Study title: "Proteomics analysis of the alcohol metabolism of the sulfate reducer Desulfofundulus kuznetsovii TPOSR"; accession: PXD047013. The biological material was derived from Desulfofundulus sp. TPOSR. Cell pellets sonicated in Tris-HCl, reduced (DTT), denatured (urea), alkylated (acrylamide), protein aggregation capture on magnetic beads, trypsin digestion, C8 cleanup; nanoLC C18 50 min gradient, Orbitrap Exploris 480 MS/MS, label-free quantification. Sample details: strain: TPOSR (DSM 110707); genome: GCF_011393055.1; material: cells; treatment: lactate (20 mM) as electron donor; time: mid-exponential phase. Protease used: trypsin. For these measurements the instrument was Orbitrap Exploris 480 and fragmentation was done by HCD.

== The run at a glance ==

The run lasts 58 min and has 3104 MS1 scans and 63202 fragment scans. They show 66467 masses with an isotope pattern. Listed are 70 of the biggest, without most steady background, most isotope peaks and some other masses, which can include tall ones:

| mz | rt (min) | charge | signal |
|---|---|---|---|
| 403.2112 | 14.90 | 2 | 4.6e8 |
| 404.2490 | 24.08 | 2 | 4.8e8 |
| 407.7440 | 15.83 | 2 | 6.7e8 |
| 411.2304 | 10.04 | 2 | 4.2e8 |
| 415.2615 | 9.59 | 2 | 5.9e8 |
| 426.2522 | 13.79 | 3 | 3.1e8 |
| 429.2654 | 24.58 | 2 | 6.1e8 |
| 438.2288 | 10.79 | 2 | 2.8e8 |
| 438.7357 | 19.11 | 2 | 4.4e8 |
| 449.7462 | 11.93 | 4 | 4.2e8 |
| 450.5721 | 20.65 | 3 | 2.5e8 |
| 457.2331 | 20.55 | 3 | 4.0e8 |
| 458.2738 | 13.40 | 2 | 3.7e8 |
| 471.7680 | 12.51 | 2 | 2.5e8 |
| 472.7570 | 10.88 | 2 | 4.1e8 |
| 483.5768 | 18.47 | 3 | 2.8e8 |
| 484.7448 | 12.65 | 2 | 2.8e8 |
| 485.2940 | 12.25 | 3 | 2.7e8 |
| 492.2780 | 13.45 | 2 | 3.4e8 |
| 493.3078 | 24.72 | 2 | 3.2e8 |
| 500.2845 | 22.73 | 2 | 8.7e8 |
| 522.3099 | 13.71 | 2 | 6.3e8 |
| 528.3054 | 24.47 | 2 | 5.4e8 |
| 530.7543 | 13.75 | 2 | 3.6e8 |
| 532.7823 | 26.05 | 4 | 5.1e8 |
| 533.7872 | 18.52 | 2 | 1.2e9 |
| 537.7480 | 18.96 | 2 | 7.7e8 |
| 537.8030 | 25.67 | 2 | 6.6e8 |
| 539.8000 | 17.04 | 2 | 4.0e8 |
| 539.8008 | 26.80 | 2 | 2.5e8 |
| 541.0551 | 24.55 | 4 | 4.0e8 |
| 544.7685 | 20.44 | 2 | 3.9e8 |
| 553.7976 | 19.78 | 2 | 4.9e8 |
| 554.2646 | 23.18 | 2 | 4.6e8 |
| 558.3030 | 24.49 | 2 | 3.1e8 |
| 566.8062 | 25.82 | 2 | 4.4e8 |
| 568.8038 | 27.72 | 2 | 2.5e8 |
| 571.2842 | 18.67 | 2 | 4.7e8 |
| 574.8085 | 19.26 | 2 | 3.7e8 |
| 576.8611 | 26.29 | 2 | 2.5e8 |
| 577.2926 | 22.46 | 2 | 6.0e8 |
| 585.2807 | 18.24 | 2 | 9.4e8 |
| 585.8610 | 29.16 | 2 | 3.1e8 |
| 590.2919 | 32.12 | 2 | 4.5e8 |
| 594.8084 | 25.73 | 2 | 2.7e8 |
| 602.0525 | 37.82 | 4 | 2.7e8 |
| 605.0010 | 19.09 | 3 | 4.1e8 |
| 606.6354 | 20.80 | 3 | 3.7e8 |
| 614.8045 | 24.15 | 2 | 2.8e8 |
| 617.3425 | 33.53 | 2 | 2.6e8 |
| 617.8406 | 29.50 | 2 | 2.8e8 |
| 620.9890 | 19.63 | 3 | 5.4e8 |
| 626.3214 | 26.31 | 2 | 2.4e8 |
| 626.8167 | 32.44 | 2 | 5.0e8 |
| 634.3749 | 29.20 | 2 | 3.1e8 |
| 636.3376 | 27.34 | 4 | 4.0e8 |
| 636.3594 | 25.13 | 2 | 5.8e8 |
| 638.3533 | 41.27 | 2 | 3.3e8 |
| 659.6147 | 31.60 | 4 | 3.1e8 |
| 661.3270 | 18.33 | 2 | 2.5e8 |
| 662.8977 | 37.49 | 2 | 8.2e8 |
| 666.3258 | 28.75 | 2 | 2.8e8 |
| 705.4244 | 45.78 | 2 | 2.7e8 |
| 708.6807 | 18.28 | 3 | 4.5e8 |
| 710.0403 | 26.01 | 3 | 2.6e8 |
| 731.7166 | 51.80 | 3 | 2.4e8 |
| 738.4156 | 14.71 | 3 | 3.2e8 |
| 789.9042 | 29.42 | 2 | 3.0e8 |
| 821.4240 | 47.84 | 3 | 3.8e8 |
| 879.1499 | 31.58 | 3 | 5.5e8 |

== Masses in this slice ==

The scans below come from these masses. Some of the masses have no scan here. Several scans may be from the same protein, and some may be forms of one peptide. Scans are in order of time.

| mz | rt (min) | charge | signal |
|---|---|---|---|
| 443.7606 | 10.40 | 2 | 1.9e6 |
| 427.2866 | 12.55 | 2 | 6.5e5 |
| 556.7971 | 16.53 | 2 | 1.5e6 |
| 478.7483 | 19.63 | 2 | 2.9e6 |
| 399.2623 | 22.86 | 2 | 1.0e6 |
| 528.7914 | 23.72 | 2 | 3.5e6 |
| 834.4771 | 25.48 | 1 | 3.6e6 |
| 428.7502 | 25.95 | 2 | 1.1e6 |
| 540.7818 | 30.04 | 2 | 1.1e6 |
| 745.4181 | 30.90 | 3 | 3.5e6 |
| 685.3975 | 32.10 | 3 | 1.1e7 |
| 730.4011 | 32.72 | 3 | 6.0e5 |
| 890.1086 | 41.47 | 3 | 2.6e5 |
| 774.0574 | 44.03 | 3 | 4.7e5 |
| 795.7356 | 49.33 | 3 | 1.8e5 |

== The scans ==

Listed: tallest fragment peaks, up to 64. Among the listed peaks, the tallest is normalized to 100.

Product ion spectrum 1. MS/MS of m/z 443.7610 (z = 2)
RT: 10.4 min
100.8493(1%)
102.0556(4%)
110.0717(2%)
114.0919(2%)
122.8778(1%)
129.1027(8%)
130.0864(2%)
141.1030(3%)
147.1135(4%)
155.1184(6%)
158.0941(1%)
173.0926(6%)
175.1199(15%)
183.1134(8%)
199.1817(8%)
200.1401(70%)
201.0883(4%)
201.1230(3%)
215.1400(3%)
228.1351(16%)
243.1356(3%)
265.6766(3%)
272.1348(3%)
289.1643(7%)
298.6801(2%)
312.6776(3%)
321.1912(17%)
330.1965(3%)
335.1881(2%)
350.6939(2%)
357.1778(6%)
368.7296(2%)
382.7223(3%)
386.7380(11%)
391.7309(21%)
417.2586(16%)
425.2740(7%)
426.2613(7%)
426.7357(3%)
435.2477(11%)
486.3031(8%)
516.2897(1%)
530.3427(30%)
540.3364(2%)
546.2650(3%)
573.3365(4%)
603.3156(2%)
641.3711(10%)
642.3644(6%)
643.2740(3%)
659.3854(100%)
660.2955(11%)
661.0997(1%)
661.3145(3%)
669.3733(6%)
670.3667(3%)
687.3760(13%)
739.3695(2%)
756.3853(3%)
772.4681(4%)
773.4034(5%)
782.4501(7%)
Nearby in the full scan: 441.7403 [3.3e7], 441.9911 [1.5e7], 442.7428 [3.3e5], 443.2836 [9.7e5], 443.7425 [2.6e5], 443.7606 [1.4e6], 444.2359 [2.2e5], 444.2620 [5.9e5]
Best candidate: NIEIKNR, 0.90
From: Dihydropteroate synthase (SAMN02745219_01051, A0A1M6DY68, Desulfofundulus thermosubterraneus)
Labelled peaks:
y1: 175.1199
y2: 289.1643
y3: 417.2586
y4: 530.3427
y4++: 265.6766
y5: 659.3854
y5++: 330.1965
y6: 772.4681
y6++: 386.7380
b2: 228.1351
b3: 357.1778
y1-NH3: 158.0941
y2-NH3: 272.1348
y5-H2O: 641.3711
y5-NH3: 642.3644
y5-H2O++: 321.1912
a2: 200.1401
prec-NH3++: 435.2477
internal IE-CO: 215.1400
internal IE: 243.1356
imm E: 102.0556

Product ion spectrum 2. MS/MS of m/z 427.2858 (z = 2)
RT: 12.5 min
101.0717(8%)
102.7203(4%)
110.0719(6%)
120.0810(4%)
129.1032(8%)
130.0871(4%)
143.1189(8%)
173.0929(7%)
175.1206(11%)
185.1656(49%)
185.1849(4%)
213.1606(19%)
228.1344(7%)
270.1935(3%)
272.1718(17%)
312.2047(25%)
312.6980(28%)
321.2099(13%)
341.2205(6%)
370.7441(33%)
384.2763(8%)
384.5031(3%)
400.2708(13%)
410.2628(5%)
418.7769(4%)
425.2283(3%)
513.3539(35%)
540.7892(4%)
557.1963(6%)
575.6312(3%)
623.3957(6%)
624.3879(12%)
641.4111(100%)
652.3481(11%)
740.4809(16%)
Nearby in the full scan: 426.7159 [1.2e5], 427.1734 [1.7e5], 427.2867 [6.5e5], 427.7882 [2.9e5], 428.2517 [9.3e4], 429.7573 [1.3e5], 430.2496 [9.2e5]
Best candidate: VIQLKPR, 0.90 or IVQLKPR, 0.10
Two adjacent residues could be the other way round.
From: Uncharacterized protein (GFC01_04980, A0A6N7IPV0, Desulfofundulus thermobenzoicus)
Labelled peaks, assuming the first:
y1: 175.1206
y2: 272.1718
y3: 400.2708
y4: 513.3539
y5: 641.4111
y5++: 321.2099
b2: 213.1606
b3: 341.2205
y5-NH3: 624.3879
y5-NH3++: 312.6980
a2: 185.1656
prec-NH3++: 418.7769
imm Q: 101.0717

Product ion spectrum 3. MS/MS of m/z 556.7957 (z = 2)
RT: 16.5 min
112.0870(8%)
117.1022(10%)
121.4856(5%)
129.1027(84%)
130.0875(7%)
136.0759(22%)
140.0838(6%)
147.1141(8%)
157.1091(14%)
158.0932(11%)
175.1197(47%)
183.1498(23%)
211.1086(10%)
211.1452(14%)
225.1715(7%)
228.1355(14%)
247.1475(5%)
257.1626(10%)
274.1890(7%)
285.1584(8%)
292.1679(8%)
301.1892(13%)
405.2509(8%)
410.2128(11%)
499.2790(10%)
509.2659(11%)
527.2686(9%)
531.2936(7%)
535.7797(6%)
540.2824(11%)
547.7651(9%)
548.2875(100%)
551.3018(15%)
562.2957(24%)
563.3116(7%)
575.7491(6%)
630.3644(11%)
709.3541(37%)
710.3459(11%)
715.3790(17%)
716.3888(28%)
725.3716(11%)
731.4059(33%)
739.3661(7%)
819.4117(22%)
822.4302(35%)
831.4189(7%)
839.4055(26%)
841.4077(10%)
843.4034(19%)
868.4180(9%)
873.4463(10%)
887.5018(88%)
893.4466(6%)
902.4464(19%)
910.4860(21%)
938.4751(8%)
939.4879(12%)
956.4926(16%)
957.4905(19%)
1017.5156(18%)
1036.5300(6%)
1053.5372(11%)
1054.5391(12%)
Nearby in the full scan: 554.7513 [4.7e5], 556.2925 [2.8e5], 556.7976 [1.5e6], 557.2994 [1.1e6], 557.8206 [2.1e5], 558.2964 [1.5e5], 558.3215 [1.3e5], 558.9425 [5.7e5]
Best candidate: RLYEYNVR, 0.90
From: Serine/threonine protein kinase (SAMN02745219_01084, A0A1M6E0S9, Desulfofundulus thermosubterraneus)
Labelled peaks:
y1: 175.1197
y2: 274.1890
y4: 551.3018
y6: 843.4034
y7: 956.4926
b4: 562.2957
b5: 725.3716
b6: 839.4055
b7: 938.4751
y1-H2O: 157.1091
y1-NH3: 158.0932
y2-NH3: 257.1626
a7: 910.4860
prec-NH3++: 548.2875
imm R-NH3: 112.0870
imm Y: 136.0759
y7 M+1: 957.4905

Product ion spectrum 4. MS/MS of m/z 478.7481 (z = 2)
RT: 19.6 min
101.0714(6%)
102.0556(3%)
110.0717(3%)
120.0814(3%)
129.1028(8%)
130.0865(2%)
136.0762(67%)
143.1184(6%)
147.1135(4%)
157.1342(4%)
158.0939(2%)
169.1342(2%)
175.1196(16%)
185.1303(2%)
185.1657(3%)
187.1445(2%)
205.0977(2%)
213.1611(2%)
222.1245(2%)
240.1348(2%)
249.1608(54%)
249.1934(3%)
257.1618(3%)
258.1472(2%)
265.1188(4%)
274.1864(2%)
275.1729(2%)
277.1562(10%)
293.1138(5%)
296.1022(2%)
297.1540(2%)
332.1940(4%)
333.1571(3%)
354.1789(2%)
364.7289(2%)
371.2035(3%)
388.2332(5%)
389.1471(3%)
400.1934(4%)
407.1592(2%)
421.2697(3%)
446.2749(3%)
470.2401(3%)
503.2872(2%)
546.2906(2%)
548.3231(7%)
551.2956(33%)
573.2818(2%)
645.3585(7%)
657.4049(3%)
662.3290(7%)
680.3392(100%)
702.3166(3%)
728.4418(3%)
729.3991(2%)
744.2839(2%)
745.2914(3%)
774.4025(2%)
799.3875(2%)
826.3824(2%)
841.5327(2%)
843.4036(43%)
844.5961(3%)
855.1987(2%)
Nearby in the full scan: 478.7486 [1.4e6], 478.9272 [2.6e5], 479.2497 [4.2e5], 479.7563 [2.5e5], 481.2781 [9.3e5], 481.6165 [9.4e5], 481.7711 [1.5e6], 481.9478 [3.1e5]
Against scan 3, this peptide measures about 156.10 Da lighter. Shared peaks include that scan's y1, y2, y4 and y6.
Best candidate: LYEYNVR, 0.99
From: Serine/threonine protein kinase (SAMN02745219_01084, A0A1M6E0S9, Desulfofundulus thermosubterraneus)
Labelled peaks:
y1: 175.1196
y2: 274.1864
y3: 388.2332
y4: 551.2956
y5: 680.3392
y6: 843.4036
b2: 277.1562
y1-NH3: 158.0939
y2-NH3: 257.1618
y3-NH3: 371.2035
y5-H2O: 662.3290
y6-NH3: 826.3824
a2: 249.1608
internal YE-CO: 265.1188
internal YE: 293.1138
internal EYN-H2O: 389.1471
internal EYN: 407.1592
imm E: 102.0556
imm Y: 136.0762

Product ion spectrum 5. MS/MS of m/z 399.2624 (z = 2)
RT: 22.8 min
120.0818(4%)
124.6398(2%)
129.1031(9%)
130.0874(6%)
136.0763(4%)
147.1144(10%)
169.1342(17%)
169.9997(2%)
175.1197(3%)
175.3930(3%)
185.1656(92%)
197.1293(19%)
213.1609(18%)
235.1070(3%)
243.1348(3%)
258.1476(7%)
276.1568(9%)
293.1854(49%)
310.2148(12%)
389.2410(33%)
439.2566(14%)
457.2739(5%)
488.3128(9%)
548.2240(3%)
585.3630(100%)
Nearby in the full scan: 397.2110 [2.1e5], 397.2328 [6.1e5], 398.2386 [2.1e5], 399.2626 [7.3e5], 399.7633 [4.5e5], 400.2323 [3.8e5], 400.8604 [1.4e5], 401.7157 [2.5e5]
Best candidate: VIPVLEK, 0.99
From: Dihydropteroate synthase (SAMN02745219_01051, A0A1M6DY68, Desulfofundulus thermosubterraneus)
Labelled peaks:
y1: 147.1144
y2: 276.1568
y3: 389.2410
y4: 488.3128
y5: 585.3630
y5++: 293.1854
b2: 213.1609
b3: 310.2148
y1-H2O: 129.1031
y1-NH3: 130.0874
y2-H2O: 258.1476
a2: 185.1656
internal PV-CO: 169.1342
internal PV: 197.1293
internal LE: 243.1348
internal PVLE: 439.2566

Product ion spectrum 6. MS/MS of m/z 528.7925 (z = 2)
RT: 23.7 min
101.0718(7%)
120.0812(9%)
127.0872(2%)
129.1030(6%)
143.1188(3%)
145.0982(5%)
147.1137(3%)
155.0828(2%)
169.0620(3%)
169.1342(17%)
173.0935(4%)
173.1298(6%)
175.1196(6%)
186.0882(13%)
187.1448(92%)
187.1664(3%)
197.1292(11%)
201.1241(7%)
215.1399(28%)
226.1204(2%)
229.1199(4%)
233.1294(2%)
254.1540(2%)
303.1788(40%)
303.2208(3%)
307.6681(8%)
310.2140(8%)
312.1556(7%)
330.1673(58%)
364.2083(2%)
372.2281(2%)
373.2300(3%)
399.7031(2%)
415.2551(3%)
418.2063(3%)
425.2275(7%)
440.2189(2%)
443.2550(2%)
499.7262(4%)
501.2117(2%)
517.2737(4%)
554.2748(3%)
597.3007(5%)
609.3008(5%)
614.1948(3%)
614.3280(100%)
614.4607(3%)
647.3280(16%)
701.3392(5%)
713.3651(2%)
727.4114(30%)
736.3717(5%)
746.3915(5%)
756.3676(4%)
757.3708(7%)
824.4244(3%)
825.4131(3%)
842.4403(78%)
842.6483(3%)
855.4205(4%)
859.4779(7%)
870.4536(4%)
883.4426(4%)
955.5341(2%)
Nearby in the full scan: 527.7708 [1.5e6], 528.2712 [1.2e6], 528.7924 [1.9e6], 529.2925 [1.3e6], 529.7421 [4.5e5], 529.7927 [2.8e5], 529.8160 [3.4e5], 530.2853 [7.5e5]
Best candidate: TLDLPVDQR, 0.99
From: Dihydropteroate synthase (SAMN02745219_01051, A0A1M6DY68, Desulfofundulus thermosubterraneus)
Labelled peaks:
y1: 175.1196
y2: 303.1788
y3: 418.2063
y4: 517.2737
y5: 614.3280
y5++: 307.6681
y6: 727.4114
y6++: 364.2083
y7: 842.4403
b2: 215.1399
b3: 330.1673
b4: 443.2550
y5-NH3: 597.3007
y7-H2O: 824.4244
y7-NH3: 825.4131
b2-H2O: 197.1292
b3-H2O: 312.1556
a2: 187.1448
a4: 415.2551
internal LD-CO: 201.1241
internal LD: 229.1199
internal LPV: 310.2140
internal PVDQ: 440.2189
imm Q: 101.0718

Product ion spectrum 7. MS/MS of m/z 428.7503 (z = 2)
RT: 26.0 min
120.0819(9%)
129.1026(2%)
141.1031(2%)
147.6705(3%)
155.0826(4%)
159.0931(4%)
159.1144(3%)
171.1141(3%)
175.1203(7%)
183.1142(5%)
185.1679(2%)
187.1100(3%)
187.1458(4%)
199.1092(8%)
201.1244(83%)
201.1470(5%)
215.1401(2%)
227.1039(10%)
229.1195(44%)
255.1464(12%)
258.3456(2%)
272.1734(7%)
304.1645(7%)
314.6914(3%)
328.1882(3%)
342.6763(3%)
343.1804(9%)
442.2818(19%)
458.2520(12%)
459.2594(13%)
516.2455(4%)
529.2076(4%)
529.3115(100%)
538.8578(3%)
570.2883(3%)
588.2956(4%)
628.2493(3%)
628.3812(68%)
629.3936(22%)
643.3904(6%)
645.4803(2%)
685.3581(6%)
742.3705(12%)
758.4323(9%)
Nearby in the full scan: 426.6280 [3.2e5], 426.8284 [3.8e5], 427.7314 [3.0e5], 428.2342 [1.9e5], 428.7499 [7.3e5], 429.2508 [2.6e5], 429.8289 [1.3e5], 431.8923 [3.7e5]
Best candidate: DLVSGLPR, 0.98
From: Cell shape-determining protein MreB (mreB, A0A6N7ITT3, Desulfofundulus thermobenzoicus)
Labelled peaks:
y1: 175.1203
y2: 272.1734
y4: 442.2818
y5: 529.3115
y6: 628.3812
y6++: 314.6914
b2: 229.1195
b3: 328.1882
y2-NH3: 255.1464
a2: 201.1244
internal VS-CO: 159.1144
internal GL: 171.1141
internal VS: 187.1100

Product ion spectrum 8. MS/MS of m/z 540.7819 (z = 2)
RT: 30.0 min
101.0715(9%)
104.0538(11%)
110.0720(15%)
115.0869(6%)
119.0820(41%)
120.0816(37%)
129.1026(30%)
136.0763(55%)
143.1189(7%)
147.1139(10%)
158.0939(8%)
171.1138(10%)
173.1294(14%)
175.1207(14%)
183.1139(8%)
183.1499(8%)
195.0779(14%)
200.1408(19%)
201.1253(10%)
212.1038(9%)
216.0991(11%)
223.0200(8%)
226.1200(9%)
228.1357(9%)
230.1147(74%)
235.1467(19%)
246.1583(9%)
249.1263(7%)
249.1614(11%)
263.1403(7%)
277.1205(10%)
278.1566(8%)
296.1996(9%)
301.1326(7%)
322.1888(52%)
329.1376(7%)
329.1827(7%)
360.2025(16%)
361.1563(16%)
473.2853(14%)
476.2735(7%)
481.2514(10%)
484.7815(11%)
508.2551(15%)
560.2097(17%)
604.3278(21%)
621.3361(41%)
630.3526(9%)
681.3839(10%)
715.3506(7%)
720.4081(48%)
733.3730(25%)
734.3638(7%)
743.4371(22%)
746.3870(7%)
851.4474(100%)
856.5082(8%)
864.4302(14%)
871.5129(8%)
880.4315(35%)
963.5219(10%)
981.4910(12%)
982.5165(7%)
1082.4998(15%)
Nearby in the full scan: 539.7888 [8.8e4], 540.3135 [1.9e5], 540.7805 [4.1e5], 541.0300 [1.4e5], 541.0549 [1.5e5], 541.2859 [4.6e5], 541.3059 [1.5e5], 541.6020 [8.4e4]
Best candidate: TQMVLADFR, 0.99
From: Serine/threonine protein kinase (SAMN02745219_01084, A0A1M6E0S9, Desulfofundulus thermosubterraneus)
Labelled peaks:
y1: 175.1207
y2: 322.1888
y4: 508.2551
y5: 621.3361
y6: 720.4081
y7: 851.4474
b2: 230.1147
b3: 361.1563
y1-NH3: 158.0939
y8-H2O++: 481.2514
b2-H2O: 212.1038
imm Q: 101.0715
imm M: 104.0538
imm F: 120.0816

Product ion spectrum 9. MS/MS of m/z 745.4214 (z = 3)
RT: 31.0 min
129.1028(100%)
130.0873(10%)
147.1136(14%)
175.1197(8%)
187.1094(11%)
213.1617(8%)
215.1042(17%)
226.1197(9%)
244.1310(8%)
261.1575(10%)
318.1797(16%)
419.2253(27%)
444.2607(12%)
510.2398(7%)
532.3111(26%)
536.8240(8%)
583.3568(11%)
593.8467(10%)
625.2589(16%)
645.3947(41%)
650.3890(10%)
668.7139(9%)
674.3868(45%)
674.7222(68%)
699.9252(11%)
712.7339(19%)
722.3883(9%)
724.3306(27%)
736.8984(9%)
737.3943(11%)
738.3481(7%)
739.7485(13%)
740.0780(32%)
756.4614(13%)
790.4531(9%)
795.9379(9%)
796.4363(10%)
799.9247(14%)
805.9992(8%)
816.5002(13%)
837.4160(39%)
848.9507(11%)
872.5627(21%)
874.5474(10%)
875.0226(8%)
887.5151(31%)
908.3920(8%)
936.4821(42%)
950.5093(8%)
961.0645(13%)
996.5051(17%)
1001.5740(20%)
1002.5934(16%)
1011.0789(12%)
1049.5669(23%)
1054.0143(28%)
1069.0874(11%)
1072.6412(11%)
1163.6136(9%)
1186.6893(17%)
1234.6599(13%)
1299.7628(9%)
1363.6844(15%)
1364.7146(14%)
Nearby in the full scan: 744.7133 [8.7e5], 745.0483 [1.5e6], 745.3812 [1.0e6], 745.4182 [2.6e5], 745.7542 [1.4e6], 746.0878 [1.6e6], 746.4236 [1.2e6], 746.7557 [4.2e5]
Best candidate: no reliable match

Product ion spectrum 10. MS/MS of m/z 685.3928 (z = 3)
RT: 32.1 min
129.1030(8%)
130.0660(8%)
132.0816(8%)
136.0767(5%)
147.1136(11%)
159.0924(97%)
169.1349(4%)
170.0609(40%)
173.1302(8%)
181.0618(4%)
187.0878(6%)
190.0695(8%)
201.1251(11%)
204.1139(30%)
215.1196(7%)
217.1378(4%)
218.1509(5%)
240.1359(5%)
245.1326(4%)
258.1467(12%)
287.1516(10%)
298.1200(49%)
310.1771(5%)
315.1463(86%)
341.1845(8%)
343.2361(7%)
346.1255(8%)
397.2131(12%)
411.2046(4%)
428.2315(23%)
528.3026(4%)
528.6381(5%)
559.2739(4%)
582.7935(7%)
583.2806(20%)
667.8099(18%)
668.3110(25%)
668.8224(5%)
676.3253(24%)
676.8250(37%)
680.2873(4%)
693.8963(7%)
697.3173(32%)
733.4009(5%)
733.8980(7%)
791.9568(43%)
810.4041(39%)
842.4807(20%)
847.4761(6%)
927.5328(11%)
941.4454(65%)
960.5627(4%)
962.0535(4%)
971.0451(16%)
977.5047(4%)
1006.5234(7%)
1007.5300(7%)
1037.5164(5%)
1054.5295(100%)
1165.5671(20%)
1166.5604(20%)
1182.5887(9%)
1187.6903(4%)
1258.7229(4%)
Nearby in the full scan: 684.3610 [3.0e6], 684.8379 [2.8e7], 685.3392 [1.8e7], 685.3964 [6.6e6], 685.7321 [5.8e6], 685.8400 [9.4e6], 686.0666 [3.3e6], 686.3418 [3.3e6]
Best candidate: ISGLTPVQANILKQEMLAK, 0.90
From: Dihydropteroate synthase (SAMN02745219_01051, A0A1M6DY68, Desulfofundulus thermosubterraneus)
Labelled peaks:
y1: 147.1136
y2: 218.1509
y7: 847.4761
y8: 960.5627
y10: 1187.6903
y11: 1258.7229
y12++: 693.8963
y14++: 791.9568
y15++: 842.4807
y17++: 927.5328
y18++: 971.0451
b2: 201.1251
b3: 258.1467
y1-H2O: 129.1030
y18-H2O++: 962.0535
b3-H2O: 240.1359
a2: 173.1302
Probable second peptide in the scan: WQIMINGESYK (2+), giving y2 310.1771, b2 315.1463, y3 397.2131, b3 428.2315, b4 559.2739, y6 697.3173, y7 810.4041, y8 941.4454, y9 1054.5295, y10 1182.5887

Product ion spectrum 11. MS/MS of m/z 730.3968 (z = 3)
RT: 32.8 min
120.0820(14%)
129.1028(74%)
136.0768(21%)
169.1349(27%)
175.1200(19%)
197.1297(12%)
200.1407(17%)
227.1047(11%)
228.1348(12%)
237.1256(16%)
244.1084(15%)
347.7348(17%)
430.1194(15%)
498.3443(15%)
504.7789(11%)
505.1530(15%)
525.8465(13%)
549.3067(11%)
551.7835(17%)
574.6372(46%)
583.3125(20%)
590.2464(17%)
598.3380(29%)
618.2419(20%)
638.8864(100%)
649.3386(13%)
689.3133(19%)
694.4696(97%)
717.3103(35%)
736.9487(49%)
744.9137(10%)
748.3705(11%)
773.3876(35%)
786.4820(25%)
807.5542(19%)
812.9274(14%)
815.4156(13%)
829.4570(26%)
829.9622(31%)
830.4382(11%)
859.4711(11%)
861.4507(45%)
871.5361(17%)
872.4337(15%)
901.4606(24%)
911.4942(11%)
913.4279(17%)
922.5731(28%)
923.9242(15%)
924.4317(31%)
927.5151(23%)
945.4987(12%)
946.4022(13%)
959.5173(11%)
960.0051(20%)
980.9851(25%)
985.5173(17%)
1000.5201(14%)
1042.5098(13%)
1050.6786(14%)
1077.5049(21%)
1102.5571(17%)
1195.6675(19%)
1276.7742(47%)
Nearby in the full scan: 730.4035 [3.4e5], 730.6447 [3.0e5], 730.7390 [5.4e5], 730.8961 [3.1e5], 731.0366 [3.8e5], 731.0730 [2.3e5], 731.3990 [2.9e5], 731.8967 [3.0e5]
Best candidate: none found

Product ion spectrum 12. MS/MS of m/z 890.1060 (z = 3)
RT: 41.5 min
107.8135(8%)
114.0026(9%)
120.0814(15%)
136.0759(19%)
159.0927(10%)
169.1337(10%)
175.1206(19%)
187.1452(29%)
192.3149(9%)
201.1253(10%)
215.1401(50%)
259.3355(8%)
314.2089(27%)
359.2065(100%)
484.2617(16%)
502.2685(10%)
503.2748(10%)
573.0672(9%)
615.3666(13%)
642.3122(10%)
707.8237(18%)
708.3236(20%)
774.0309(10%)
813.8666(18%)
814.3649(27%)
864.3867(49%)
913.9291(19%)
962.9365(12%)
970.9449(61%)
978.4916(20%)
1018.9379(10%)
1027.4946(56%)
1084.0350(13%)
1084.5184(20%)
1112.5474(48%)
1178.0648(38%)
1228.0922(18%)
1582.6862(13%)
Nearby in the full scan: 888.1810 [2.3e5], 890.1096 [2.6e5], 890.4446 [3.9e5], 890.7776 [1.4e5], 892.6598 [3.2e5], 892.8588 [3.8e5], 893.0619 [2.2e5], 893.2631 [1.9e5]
Best candidate: TLVMGILNVTPDSFSDGGRFSDPSR, 0.90
From: Dihydropteroate synthase (SAMN02745219_01051, A0A1M6DY68, Desulfofundulus thermosubterraneus)
Labelled peaks:
y1: 175.1206
y3: 359.2065
y6: 708.3236
y9: 978.4916
y13++: 707.8237
y15++: 813.8666
y16++: 864.3867
y17++: 913.9291
y18++: 970.9449
y19++: 1027.4946
y20++: 1084.0350
y21++: 1112.5474
y22++: 1178.0648
b2: 215.1401
b3: 314.2089
b5: 502.2685
b6: 615.3666
b5-H2O: 484.2617
a2: 187.1452
internal VT: 201.1253
imm F: 120.0814
y15++ M+1: 814.3649

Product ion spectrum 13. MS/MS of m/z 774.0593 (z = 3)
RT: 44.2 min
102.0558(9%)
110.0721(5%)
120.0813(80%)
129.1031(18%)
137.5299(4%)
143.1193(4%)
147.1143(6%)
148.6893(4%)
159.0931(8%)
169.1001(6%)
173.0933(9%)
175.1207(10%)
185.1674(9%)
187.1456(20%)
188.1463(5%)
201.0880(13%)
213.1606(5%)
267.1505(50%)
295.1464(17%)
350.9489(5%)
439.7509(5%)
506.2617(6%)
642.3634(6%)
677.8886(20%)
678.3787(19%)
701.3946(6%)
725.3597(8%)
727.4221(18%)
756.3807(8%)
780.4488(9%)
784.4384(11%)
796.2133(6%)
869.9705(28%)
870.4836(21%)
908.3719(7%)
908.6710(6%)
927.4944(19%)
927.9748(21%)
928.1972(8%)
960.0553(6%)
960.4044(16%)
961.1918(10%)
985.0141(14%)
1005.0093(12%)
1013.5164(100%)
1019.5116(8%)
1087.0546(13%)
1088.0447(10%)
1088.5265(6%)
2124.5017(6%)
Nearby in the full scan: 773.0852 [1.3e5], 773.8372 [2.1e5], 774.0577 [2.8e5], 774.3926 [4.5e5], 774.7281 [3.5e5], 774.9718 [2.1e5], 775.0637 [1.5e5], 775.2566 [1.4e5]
Best candidate: FFGDDGNNVAAEAMQLLPVRR, 0.99
From: Serine/threonine protein kinase (SAMN02745219_01084, A0A1M6E0S9, Desulfofundulus thermosubterraneus)
Labelled peaks:
y1: 175.1207
y11++: 642.3634
y12++: 677.8886
y13++: 727.4221
y14++: 784.4384
y16++: 869.9705
y17++: 927.4944
y18++: 985.0141
y19++: 1013.5164
y20++: 1087.0546
b2: 295.1464
y19-NH3++: 1005.0093
a2: 267.1505
internal AE-CO: 173.0933
internal AE: 201.0880
imm E: 102.0558
imm F: 120.0813

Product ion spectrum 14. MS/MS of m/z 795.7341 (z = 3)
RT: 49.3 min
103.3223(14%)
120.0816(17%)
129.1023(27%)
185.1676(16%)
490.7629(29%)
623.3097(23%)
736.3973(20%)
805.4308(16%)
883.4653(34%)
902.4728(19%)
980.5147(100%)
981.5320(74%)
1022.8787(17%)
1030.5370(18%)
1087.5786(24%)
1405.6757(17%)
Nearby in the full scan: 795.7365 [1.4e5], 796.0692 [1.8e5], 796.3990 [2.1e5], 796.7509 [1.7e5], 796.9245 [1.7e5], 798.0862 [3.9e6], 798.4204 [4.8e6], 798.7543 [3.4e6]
Best candidate: FKQGDVEMELDLPFLDYVAR, 0.60
From: Serine/threonine protein kinase (SAMN02745219_01084, A0A1M6E0S9, Desulfofundulus thermosubterraneus), if the peptide is right
Labelled peaks:
y5: 623.3097
y6: 736.3973
y7: 883.4653
y8: 980.5147
y8++: 490.7629
b12: 1405.6757
imm F: 120.0816

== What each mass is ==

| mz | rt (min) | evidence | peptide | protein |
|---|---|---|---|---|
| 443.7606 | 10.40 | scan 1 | NIEIKNR | Dihydropteroate synthase (A0A1M6DY68) |
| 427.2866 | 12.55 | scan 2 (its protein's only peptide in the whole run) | VIQLKPR | Uncharacterized protein (A0A6N7IPV0) (rests on one peptide) |
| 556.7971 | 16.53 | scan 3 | RLYEYNVR | Serine/threonine protein kinase (A0A1M6E0S9) |
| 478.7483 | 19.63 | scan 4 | LYEYNVR | Serine/threonine protein kinase (A0A1M6E0S9) |
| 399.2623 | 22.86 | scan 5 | VIPVLEK | Dihydropteroate synthase (A0A1M6DY68) |
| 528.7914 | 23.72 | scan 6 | TLDLPVDQR | Dihydropteroate synthase (A0A1M6DY68) |
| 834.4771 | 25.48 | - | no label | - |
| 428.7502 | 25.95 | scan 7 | DLVSGLPR | mreB |
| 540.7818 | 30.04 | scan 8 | TQMVLADFR | Serine/threonine protein kinase (A0A1M6E0S9) |
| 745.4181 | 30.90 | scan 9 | no label | - |
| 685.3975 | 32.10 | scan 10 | ISGLTPVQANILKQEMLAK | Dihydropteroate synthase (A0A1M6DY68) |
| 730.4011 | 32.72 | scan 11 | no label | - |
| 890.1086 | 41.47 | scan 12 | TLVMGILNVTPDSFSDGGRFSDPSR | Dihydropteroate synthase (A0A1M6DY68) |
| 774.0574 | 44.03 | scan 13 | FFGDDGNNVAAEAMQLLPVRR | Serine/threonine protein kinase (A0A1M6E0S9) |
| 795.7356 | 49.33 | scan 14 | FKQGDVEMELDLPFLDYVAR (uncertain) | Serine/threonine protein kinase (A0A1M6E0S9), if the peptide is right |

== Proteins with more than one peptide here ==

- Scans 1, 5, 6, 10 and 12: 5 peptides of Dihydropteroate synthase (SAMN02745219_01051, A0A1M6DY68, Desulfofundulus thermosubterraneus). These scans cover residues 7-13, 44-62, 140-164, 203-209 and 346-354 of its 404 residues.
- Scans 3, 4, 8 and 13: 4 peptides of Serine/threonine protein kinase (SAMN02745219_01084, A0A1M6E0S9, Desulfofundulus thermosubterraneus). These scans cover residues 1182-1189, 1233-1253 and 1396-1404 of its 1517 residues. Scan 14 may belong here too.